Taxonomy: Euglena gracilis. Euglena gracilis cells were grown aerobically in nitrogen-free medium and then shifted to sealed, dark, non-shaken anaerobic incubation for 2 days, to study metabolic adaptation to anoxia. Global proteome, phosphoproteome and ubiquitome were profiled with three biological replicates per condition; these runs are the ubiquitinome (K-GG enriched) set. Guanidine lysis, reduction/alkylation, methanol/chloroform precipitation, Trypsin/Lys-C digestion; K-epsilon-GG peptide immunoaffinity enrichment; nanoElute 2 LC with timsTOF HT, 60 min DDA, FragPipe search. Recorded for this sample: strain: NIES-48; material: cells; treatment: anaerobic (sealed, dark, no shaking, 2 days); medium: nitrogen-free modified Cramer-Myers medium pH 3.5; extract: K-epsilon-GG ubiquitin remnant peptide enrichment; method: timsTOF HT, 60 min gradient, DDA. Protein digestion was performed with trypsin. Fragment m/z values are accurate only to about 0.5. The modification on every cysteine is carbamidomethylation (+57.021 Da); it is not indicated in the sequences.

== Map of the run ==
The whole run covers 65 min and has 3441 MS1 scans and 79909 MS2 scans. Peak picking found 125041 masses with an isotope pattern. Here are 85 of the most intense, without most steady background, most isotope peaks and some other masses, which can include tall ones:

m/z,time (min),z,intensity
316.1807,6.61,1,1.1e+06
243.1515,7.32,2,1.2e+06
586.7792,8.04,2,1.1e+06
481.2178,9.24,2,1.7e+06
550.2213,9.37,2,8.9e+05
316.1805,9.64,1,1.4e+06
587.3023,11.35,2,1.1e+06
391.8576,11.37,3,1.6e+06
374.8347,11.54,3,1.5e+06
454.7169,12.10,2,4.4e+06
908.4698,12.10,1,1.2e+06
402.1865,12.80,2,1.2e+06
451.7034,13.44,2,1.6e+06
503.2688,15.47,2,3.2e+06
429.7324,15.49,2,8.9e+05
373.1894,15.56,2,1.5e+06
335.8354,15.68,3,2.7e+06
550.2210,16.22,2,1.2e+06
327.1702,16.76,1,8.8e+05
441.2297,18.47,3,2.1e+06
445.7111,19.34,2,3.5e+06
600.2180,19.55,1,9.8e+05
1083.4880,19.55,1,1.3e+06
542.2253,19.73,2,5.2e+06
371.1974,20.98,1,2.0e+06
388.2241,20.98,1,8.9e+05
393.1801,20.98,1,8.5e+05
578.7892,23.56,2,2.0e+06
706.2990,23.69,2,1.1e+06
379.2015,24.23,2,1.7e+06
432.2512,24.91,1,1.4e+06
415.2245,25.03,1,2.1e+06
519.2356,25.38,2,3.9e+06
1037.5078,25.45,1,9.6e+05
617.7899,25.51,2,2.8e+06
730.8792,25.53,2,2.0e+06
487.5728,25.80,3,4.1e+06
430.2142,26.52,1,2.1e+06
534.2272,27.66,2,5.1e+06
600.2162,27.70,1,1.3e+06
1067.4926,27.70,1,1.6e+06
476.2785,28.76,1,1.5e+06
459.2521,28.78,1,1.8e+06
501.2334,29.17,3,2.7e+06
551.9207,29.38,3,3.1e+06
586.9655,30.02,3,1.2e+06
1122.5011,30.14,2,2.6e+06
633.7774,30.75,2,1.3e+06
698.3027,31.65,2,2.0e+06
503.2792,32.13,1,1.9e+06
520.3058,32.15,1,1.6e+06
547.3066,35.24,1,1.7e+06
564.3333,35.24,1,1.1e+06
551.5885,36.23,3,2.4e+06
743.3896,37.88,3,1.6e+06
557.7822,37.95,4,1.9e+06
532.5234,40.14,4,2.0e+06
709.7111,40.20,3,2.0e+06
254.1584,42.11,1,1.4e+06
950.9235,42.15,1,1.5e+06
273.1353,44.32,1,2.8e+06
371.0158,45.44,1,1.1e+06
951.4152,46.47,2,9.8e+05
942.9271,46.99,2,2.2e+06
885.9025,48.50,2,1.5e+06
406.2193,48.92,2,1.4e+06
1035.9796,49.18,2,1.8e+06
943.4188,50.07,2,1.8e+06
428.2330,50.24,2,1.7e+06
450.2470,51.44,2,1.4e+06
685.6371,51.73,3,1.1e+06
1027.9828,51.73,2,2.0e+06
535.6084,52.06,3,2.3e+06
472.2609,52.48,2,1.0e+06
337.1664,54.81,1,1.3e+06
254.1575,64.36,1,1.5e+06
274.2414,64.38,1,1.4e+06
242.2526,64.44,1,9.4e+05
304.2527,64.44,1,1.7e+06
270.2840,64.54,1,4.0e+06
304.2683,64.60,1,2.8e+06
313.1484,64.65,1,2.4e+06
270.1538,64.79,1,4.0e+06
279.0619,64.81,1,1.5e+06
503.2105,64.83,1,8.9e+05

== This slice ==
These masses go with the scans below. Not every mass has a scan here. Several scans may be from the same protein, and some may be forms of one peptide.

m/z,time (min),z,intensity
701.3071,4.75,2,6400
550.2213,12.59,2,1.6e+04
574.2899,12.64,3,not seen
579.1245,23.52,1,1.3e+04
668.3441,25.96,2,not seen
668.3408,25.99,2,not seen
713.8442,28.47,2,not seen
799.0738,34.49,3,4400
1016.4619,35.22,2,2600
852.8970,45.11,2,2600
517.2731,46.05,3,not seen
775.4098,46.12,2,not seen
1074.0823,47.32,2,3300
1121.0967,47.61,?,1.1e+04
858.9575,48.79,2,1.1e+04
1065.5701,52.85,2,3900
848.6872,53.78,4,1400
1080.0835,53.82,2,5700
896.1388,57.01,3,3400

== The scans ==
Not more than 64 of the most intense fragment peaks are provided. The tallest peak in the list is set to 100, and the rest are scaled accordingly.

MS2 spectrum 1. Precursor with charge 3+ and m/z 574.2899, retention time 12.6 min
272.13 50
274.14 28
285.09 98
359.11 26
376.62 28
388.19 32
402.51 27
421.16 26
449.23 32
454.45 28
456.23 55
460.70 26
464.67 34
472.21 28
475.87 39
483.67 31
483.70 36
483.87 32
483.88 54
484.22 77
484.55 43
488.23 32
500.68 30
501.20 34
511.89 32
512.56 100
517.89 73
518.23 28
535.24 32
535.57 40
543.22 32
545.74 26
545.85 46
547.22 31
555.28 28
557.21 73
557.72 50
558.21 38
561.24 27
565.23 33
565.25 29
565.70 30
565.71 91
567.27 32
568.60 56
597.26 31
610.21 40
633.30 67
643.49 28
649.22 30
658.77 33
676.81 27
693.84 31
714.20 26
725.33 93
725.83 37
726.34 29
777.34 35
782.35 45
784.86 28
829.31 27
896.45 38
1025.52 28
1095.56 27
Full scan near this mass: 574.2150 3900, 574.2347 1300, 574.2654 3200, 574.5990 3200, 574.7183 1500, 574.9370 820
Candidates, best first:
- VATPEQAQEVHEQVR (prob. 90%)
From: Triosephosphate isomerase (Q6VEG6, Euglena gracilis)
Fragment assignments: 274.14 y2, 896.45 y7, 449.23 y7²⁺, 1095.56 y9, 676.81 y11²⁺, 725.33 y12²⁺, 484.22 y12³⁺, 517.89 y13³⁺, 272.13 b3, 568.60 precursor-H2O³⁺

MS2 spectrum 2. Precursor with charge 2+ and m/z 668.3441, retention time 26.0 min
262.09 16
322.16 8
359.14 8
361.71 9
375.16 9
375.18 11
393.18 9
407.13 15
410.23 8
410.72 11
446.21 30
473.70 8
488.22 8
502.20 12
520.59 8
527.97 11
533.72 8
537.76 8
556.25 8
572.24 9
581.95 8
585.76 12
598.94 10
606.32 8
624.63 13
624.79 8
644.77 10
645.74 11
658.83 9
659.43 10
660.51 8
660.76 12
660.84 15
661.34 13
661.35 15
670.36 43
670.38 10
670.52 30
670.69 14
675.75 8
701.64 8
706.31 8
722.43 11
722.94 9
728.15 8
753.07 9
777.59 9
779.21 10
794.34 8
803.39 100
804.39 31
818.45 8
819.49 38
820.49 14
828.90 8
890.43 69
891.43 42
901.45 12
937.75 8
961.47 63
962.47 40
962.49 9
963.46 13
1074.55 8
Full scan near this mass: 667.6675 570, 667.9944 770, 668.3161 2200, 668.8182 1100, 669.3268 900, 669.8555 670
Candidates, best first:
- FNIASPQCGTIK (prob. 99%)
From: 40S ribosomal protein S6 (A0A7L5NSY9, Euglena gracilis)
Fragment assignments: 706.31 y6, 803.39 y7, 890.43 y8, 961.47 y9, 1074.55 y10, 537.76 y10²⁺, 262.09 b2, 375.18 b3, 446.21 b4, 901.45 b8-NH3, 659.43 precursor-H2O²⁺, 804.39 y7 iso1, 891.43 y8 iso1, 962.47 y9 iso1

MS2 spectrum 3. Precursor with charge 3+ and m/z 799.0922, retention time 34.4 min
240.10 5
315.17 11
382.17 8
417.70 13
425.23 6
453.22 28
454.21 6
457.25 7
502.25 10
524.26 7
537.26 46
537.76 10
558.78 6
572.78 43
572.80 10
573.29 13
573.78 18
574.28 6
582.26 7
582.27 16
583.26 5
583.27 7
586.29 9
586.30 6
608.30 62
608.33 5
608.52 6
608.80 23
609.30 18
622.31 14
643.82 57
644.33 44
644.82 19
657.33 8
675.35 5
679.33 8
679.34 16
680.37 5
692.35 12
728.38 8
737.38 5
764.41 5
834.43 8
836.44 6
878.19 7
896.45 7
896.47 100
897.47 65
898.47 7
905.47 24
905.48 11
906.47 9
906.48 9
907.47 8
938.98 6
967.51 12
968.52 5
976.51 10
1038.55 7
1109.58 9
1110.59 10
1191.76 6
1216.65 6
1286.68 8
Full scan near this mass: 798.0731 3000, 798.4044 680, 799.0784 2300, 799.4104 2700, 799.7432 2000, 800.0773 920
Candidates, best first:
- GLGGPAPAAAAAPAAAAAAAPAAAEAAPAK (prob. 90%)
From: 60S large subunit ribosomal protein uL10 (A0A7L5NT17, Euglena gracilis)
Fragment assignments: 315.17 y3, 457.25 y5, 586.29 y6, 657.33 y7, 728.38 y8, 896.47 y10, 967.51 y11, 1038.55 y12, 1109.58 y13, 382.17 b5, 453.22 b6, 692.35 b9, 834.43 b11, 417.70 b11²⁺, 905.47 b12, 537.26 b14²⁺, 572.78 b15²⁺, 608.30 b16²⁺, 1286.68 b17, 643.82 b17²⁺, 679.34 b18²⁺, 425.23 a6, 454.21 b6 iso1, 897.47 y10 iso1, 968.52 y11 iso1

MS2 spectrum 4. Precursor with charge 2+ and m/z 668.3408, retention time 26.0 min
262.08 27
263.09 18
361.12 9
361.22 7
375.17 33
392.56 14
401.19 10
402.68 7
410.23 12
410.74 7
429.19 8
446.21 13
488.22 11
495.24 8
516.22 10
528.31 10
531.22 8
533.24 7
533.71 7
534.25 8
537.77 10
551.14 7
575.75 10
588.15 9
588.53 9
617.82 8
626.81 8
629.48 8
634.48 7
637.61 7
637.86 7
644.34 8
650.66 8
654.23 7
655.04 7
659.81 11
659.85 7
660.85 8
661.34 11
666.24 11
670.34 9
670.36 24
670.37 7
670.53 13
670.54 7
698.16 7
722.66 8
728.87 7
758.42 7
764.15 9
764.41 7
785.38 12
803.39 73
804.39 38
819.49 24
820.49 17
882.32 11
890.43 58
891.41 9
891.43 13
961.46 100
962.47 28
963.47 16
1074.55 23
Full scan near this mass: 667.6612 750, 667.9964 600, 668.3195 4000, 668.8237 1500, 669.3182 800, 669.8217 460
Same precursor as scan 2 and at about the same time. Recurring here: that scan's b2, b3, b4, y7, y8, y9, y10 and y10²⁺.
Candidates, best first:
- FNIASPQCGTIK (prob. 99%)
From: 40S ribosomal protein S6 (A0A7L5NSY9, Euglena gracilis)
Fragment assignments: 361.12 y3, 803.39 y7, 890.43 y8, 961.46 y9, 1074.55 y10, 537.77 y10²⁺, 262.08 b2, 375.17 b3, 446.21 b4, 533.24 b5, 758.42 b7, 401.19 y4-NH3, 785.38 y7-H2O, 429.19 b4-NH3, 516.22 b5-NH3, 804.39 y7 iso1, 891.41 y8 iso1, 962.47 y9 iso1

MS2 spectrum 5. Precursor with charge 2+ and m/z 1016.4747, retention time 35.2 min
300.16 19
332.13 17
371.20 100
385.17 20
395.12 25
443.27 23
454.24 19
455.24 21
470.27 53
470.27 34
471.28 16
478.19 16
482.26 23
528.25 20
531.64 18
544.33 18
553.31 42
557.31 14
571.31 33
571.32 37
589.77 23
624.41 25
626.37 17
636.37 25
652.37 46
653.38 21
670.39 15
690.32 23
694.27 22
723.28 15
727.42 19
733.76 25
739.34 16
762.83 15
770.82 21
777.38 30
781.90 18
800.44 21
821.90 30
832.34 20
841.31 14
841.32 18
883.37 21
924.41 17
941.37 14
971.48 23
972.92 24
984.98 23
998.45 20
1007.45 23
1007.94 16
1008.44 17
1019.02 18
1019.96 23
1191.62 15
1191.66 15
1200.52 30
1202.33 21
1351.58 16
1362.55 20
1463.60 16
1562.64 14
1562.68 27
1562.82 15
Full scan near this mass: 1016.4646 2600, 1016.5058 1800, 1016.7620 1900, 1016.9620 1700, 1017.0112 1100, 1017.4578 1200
Candidates, best first:
- SVLAVTVGSDYVM(ox)ESCNGK (prob. 99%)
From: 60S large subunit ribosomal protein uL10 (A0A7L5NT17, Euglena gracilis)
Fragment assignments: 478.19 y4, 694.27 y6, 841.32 y7, 1362.55 y12, 1562.68 y14, 781.90 y14²⁺, 972.92 y18²⁺, 300.16 b3, 371.20 b4, 470.27 b5, 571.32 b6, 670.39 b7, 727.42 b8, 1191.62 b12, 553.31 b6-H2O, 652.37 b7-H2O, 1007.45 precursor-H2O²⁺, 653.38 b7-H2O iso1

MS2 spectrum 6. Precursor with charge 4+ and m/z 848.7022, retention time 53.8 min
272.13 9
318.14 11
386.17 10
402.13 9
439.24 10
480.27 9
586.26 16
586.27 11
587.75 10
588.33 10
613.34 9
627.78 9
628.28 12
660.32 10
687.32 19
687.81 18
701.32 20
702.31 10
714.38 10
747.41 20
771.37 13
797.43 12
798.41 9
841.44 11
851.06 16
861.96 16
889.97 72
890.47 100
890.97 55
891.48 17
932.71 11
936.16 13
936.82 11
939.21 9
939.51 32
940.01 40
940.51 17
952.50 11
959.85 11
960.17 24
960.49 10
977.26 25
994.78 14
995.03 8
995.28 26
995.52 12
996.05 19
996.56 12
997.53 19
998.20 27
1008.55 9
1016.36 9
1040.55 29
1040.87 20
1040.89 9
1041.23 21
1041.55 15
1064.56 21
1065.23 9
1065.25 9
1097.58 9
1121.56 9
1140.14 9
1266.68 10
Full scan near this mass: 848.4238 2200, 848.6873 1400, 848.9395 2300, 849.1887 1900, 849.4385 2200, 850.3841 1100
Candidates, best first:
- NSAELAGKPDVDGFLVGGASLKPEFLDIVAAYK (prob. 90%)
From: Triosephosphate isomerase (Q6VEG6, Euglena gracilis)
Fragment assignments: 861.96 y16²⁺, 890.47 y17²⁺, 940.01 y18²⁺, 402.13 b4, 586.26 b6, 771.37 b8, 386.17 b8²⁺, 627.78 b13²⁺, 701.32 b14²⁺

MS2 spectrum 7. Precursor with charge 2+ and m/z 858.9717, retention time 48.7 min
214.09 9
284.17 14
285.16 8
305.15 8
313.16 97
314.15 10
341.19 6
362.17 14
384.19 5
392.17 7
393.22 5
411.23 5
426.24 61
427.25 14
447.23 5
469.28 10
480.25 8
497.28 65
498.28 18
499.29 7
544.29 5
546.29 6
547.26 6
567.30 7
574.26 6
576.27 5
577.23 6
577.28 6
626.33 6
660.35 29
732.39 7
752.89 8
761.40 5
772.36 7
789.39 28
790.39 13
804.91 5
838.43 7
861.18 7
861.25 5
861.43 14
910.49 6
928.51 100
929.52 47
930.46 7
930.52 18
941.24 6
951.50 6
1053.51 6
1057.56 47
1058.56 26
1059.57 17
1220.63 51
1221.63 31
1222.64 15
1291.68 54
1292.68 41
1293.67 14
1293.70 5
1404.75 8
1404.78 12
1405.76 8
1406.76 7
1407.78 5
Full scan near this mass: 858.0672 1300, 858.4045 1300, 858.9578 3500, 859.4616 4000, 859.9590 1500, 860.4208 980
Candidates, best first:
- NVVIAYEPVWAIGTGK (prob. 99%)
From: Triosephosphate isomerase (Q6VEG6, Euglena gracilis)
Fragment assignments: 305.15 y3, 362.17 y4, 546.29 y6, 732.39 y7, 928.51 y9, 1057.56 y10, 1220.63 y11, 1291.68 y12, 1404.78 y13, 214.09 b2, 313.16 b3, 426.24 b4, 497.28 b5, 660.35 b6, 789.39 b7, 910.49 y9-H2O, 480.25 b5-NH3, 772.36 b7-NH3, 469.28 a5, 761.40 a7, 427.25 b4 iso1, 498.28 b5 iso1, 790.39 b7 iso1, 929.52 y9 iso1, 1058.56 y10 iso1, 1221.63 y11 iso1, 1292.68 y12 iso1, 1405.76 y13 iso1

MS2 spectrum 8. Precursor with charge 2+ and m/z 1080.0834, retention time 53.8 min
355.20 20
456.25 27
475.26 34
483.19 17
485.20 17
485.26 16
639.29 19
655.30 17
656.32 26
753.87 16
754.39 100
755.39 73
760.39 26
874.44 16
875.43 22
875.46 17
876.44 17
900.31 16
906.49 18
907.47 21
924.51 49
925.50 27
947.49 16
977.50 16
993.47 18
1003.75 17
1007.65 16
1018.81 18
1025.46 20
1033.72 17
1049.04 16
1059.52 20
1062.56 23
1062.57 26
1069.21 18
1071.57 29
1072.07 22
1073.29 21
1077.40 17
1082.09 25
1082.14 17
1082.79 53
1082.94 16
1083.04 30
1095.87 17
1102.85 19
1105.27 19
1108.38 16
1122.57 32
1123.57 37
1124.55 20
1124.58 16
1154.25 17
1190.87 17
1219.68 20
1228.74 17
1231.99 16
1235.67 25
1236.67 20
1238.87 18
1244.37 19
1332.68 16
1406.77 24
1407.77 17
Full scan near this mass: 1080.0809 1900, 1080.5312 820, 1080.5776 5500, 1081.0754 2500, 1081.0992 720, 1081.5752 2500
Candidates, best first:
- EGLLAGNVGLIFTNGDLNTIK (prob. 90%)
From: 60S large subunit ribosomal protein uL10 (A0A7L5NT17, Euglena gracilis)
Fragment assignments: 475.26 y4, 760.39 y7, 874.44 y8, 1122.57 y10, 1235.67 y11, 655.30 b7, 754.39 b8, 924.51 b10, 906.49 b10-H2O, 907.47 b10-NH3, 456.25 a5, 925.50 b10 iso1, 1236.67 y11 iso1

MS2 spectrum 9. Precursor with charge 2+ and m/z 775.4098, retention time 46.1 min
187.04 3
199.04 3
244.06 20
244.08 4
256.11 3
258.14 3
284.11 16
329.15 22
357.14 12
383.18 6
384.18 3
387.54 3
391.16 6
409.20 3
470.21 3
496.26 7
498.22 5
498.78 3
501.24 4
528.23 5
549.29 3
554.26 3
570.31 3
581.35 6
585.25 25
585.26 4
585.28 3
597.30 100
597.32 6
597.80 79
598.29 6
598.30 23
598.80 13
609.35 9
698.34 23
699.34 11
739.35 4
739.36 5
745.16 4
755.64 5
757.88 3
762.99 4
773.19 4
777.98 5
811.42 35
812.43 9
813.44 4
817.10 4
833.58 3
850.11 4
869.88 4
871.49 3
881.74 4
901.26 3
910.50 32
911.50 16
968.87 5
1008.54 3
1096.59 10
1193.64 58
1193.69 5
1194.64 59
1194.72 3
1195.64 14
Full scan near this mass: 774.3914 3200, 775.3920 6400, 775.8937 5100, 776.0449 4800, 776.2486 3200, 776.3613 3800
Candidates, best first:
- DAGIPWVILGHSER (prob. 99%)
From: Triosephosphate isomerase (Q6VEG6, Euglena gracilis)
Fragment assignments: 391.16 y3, 528.23 y4, 585.25 y5, 698.34 y6, 811.42 y7, 910.50 y8, 1096.59 y9, 1193.64 y10, 597.30 y10²⁺, 187.04 b2, 244.06 b3, 357.14 b4, 739.36 b7, 329.15 a4, 699.34 y6 iso1, 812.43 y7 iso1, 911.50 y8 iso1

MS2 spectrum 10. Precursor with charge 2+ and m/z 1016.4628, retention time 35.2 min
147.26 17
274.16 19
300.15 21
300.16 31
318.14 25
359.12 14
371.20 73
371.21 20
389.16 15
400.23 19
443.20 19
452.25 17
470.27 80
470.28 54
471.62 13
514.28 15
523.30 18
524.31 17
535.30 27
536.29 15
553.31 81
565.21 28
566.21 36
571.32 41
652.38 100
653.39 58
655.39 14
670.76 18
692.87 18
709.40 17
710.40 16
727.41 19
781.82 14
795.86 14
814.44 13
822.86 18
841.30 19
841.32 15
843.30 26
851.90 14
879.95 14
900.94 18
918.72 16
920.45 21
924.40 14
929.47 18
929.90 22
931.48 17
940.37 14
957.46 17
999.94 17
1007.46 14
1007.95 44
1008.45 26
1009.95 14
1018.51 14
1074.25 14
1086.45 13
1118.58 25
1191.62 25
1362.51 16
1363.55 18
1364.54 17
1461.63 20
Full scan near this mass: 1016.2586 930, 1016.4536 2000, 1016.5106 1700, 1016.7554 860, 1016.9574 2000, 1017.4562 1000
The same precursor as scan 5 and at about the same time. Recurring here: scan 5's b4, b5, b6, b8, b12, y7, y12 and y14²⁺.
Candidates, best first:
- SVLAVTVGSDYVM(ox)ESCNGK (prob. 99%)
From: 60S large subunit ribosomal protein uL10 (A0A7L5NT17, Euglena gracilis)
Fragment assignments: 318.14 y3, 565.21 y5, 841.30 y7, 940.37 y8, 1362.51 y12, 1461.63 y13, 781.82 y14²⁺, 300.16 b3, 371.20 b4, 470.27 b5, 571.32 b6, 727.41 b8, 814.44 b9, 929.47 b10, 1191.62 b12, 452.25 b5-H2O, 553.31 b6-H2O, 652.38 b7-H2O, 709.40 b8-H2O, 1007.46 precursor-H2O²⁺

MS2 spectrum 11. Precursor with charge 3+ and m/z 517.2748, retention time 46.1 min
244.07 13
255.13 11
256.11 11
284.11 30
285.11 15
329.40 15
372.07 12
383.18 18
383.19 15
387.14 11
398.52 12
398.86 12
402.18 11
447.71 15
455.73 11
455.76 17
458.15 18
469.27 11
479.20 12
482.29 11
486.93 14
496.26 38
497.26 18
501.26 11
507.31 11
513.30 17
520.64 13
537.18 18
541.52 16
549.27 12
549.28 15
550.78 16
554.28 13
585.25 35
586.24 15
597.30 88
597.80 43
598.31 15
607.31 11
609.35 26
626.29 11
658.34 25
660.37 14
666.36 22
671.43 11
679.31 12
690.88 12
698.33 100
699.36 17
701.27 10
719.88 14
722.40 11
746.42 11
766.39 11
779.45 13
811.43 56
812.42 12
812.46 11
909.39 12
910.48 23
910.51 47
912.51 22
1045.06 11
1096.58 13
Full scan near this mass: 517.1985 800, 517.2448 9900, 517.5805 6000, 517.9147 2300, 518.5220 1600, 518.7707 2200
The same neutral mass as scan 9, at another charge and at about the same time. The peaks in common include that scan's b3, y5, y6, y7, y8, y9 and y10²⁺.
Candidates, best first:
- DAGIPWVILGHSER (prob. 99%)
From: Triosephosphate isomerase (Q6VEG6, Euglena gracilis)
Fragment assignments: 585.25 y5, 698.33 y6, 811.43 y7, 910.51 y8, 455.76 y8²⁺, 1096.58 y9, 549.28 y9²⁺, 597.30 y10²⁺, 244.07 b3, 586.24 y5 iso1, 699.36 y6 iso1, 812.42 y7 iso1

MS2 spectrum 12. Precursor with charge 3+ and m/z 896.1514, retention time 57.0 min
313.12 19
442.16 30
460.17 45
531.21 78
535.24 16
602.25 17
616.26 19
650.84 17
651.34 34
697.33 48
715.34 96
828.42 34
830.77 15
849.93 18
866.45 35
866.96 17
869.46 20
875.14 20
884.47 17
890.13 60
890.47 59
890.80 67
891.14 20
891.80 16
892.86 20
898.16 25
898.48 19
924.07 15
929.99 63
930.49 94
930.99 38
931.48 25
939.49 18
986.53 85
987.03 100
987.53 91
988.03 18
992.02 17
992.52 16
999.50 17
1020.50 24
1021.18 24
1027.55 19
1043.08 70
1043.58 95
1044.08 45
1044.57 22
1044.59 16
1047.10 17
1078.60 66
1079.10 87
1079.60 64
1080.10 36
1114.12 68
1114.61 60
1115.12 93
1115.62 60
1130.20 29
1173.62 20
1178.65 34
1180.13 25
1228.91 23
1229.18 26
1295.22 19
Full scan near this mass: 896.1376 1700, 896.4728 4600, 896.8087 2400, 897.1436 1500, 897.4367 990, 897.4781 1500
Candidates, best first:
- VGSSEAALLQM(ox)LGIKPFFYGMAIVK (prob. 75%)
- VGSSEAALLQMLGIKPFFYGM(ox)AIVK (prob. 10%)
From: 60S large subunit ribosomal protein uL10 (A0A7L5NT17, Euglena gracilis)
Fragment assignments (best match): 650.84 y11²⁺, 866.45 y15²⁺, 930.49 y16²⁺, 987.03 y17²⁺, 1043.58 y18²⁺, 1079.10 y19²⁺, 1114.12 y20²⁺, 1178.65 y21²⁺, 460.17 b5, 531.21 b6, 602.25 b7, 715.34 b8, 828.42 b9, 313.12 b4-H2O, 442.16 b5-H2O, 697.33 b8-H2O, 939.49 b10-NH3, 890.13 precursor-H2O³⁺

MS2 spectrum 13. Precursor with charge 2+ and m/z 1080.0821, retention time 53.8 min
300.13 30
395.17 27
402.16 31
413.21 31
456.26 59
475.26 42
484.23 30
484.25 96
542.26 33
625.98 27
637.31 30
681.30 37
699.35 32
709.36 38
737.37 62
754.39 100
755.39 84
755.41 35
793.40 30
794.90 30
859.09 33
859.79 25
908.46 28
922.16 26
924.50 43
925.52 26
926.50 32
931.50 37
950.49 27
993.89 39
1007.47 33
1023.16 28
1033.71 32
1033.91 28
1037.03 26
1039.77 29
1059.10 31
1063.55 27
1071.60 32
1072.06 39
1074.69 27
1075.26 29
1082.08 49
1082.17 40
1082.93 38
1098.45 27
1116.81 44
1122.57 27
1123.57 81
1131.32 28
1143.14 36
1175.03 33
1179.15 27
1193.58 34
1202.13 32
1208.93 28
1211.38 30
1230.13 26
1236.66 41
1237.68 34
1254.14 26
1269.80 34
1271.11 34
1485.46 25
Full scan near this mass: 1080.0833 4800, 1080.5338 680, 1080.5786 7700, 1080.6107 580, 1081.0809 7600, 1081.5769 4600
The same precursor as scan 8 and at about the same time. Shared peaks include that scan's b8, b10, y4 and y10.
Candidates, best first:
- EGLLAGNVGLIFTNGDLNTIK (prob. 90%)
From: 60S large subunit ribosomal protein uL10 (A0A7L5NT17, Euglena gracilis)
Fragment assignments: 475.26 y4, 1122.57 y10, 300.13 b3, 413.21 b4, 484.25 b5, 754.39 b8, 924.50 b10, 395.17 b4-H2O, 637.31 b7-H2O, 737.37 b8-NH3, 793.40 b9-H2O, 925.52 b10 iso1

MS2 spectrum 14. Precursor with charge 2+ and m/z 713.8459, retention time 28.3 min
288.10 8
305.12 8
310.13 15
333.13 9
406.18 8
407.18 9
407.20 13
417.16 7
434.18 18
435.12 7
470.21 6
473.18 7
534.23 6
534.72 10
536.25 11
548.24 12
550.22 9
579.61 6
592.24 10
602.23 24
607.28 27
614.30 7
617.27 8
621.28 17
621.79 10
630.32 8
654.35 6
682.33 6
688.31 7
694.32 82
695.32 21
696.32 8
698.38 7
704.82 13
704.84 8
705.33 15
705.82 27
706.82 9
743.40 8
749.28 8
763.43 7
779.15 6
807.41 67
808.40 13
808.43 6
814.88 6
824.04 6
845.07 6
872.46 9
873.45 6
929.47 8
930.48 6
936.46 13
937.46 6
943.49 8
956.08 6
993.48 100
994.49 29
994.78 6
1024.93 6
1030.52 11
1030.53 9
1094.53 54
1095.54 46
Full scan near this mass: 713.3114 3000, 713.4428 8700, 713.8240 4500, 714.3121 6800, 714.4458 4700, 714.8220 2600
Candidates, best first:
- GGAFTGEISAEM(ox)IK (prob. 99%)
From: Triosephosphate isomerase (Q6VEG6, Euglena gracilis)
Fragment assignments: 407.20 y3, 536.25 y4, 607.28 y5, 694.32 y6, 807.41 y7, 936.46 y8, 993.48 y9, 1094.53 y10, 621.28 y11²⁺, 333.13 b4, 434.18 b5, 417.16 b5-NH3, 473.18 b6-H2O, 602.23 b7-H2O, 305.12 a4, 406.18 a5, 592.24 a7, 704.82 precursor-H2O²⁺, 435.12 b5 iso1, 695.32 y6 iso1, 808.40 y7 iso1, 937.46 y8 iso1, 994.49 y9 iso1, 1095.54 y10 iso1

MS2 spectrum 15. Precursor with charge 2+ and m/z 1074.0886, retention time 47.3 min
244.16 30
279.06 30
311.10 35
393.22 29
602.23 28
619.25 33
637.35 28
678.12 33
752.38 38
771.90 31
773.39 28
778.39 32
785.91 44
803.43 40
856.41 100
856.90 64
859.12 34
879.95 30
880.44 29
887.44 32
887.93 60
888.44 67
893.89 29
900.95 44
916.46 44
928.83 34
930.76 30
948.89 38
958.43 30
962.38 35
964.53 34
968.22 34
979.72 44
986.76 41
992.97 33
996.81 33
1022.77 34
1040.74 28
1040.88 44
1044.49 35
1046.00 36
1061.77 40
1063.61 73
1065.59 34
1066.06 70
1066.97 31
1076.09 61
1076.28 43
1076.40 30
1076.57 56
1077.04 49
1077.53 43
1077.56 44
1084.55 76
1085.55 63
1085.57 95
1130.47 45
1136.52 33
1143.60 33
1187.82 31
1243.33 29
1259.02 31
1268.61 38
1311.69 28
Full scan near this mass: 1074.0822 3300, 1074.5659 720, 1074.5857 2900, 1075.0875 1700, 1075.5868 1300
Candidates, best first:
- QGAVAPLDVIVPAGNTGLEPTK (prob. 90%)
From: 60S large subunit ribosomal protein uL10 (A0A7L5NT17, Euglena gracilis)
Fragment assignments: 916.46 y9, 1084.55 y11, 637.35 b7, 752.38 b8, 964.53 b10, 1063.61 b11, 619.25 b7-H2O, 1085.55 y11 iso1

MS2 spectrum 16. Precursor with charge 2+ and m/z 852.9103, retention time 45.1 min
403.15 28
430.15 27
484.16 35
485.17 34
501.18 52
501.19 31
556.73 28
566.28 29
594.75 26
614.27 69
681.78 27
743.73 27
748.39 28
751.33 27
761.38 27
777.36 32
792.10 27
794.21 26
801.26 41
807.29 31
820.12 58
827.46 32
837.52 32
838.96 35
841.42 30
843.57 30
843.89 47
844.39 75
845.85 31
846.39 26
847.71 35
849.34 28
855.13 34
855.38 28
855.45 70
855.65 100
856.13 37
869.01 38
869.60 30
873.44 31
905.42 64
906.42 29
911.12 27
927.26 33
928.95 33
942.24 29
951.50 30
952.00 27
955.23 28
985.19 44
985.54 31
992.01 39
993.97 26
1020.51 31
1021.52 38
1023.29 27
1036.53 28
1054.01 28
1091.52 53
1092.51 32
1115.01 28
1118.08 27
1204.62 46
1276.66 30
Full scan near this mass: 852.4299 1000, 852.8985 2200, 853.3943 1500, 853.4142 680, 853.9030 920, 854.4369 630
Candidates, best first:
- QDWALSVQNCWIGK (prob. 90%)
From: Triosephosphate isomerase (Q6VEG6, Euglena gracilis)
Fragment assignments: 777.36 y6, 905.42 y7, 1091.52 y9, 1204.62 y10, 430.15 b3, 501.18 b4, 614.27 b5, 484.16 b4-NH3, 843.89 precursor-H2O²⁺, 906.42 y7 iso1, 1092.51 y9 iso1

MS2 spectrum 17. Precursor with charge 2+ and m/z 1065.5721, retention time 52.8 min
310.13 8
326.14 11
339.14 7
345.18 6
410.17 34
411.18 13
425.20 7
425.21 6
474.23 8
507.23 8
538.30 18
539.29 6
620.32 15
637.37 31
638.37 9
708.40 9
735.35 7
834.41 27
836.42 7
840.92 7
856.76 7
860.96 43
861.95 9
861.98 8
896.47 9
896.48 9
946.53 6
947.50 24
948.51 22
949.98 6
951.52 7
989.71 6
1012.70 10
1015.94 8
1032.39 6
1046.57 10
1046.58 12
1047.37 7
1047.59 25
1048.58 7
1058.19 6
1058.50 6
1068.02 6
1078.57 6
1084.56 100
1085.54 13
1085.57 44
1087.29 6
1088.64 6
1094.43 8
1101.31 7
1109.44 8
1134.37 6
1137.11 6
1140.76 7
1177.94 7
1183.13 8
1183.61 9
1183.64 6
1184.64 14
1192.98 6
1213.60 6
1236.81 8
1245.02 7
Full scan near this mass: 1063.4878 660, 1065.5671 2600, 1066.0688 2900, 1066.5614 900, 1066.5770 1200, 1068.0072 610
Compared with scan 15, this peptide measures about 17.03 Da lighter. Shared peaks include scan 15's y11. Moved by the same mass: that scan's b7 to 620.32, b8 to 735.35, b10 to 947.50, b11 to 1046.58.
Candidates, best first:
- (pyro)-QGAVAPLDVIVPAGNTGLEPTK (prob. 90%)
From: 60S large subunit ribosomal protein uL10 (A0A7L5NT17, Euglena gracilis)
Fragment assignments: 345.18 y3, 474.23 y4, 1084.56 y11, 1183.61 y12, 860.96 y17²⁺, 896.48 y18²⁺, 339.14 b4, 410.17 b5, 507.23 b6, 620.32 b7, 735.35 b8, 834.41 b9, 947.50 b10, 1046.58 b11, 411.18 b5 iso1, 1085.54 y11 iso1

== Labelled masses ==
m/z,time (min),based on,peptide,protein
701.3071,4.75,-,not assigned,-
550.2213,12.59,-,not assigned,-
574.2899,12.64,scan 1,VATPEQAQEVHEQVR,Triosephosphate isomerase (Q6VEG6)
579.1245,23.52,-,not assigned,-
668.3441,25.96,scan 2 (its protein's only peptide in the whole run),FNIASPQCGTIK,40S ribosomal protein S6 (A0A7L5NSY9) (rests on one peptide)
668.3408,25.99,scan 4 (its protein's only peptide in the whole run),FNIASPQCGTIK,40S ribosomal protein S6 (A0A7L5NSY9) (rests on one peptide)
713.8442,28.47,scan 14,GGAFTGEISAEM(ox)IK,Triosephosphate isomerase (Q6VEG6)
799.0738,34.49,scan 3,GLGGPAPAAAAAPAAAAAAAPAAAEAAPAK,60S large subunit ribosomal protein uL10 (A0A7L5NT17)
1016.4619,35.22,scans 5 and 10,SVLAVTVGSDYVM(ox)ESCNGK,60S large subunit ribosomal protein uL10 (A0A7L5NT17)
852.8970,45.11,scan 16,QDWALSVQNCWIGK,Triosephosphate isomerase (Q6VEG6)
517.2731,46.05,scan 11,DAGIPWVILGHSER,Triosephosphate isomerase (Q6VEG6)
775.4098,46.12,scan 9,DAGIPWVILGHSER,Triosephosphate isomerase (Q6VEG6)
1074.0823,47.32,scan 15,QGAVAPLDVIVPAGNTGLEPTK,60S large subunit ribosomal protein uL10 (A0A7L5NT17)
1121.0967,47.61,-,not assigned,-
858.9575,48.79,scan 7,NVVIAYEPVWAIGTGK,Triosephosphate isomerase (Q6VEG6)
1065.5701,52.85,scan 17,(pyro)-QGAVAPLDVIVPAGNTGLEPTK,60S large subunit ribosomal protein uL10 (A0A7L5NT17)
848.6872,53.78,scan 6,NSAELAGKPDVDGFLVGGASLKPEFLDIVAAYK,Triosephosphate isomerase (Q6VEG6)
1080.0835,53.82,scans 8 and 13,EGLLAGNVGLIFTNGDLNTIK,60S large subunit ribosomal protein uL10 (A0A7L5NT17)
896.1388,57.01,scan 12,VGSSEAALLQM(ox)LGIKPFFYGMAIVK (site uncertain),60S large subunit ribosomal protein uL10 (A0A7L5NT17)

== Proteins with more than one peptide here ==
- Scans 1, 6, 7, 9, 11, 14 and 16: 6 peptides of Triosephosphate isomerase (Q6VEG6, Euglena gracilis). These scans cover residues 58-99, 164-194 and 221-253 of its 255 residues.
- Scans 3, 5, 8, 10, 12, 13, 15 and 17: 5 peptides of 60S large subunit ribosomal protein uL10 (A0A7L5NT17, Euglena gracilis). These scans cover residues 107-127, 141-162, 195-219, 275-293 and 304-333 of its 348 residues.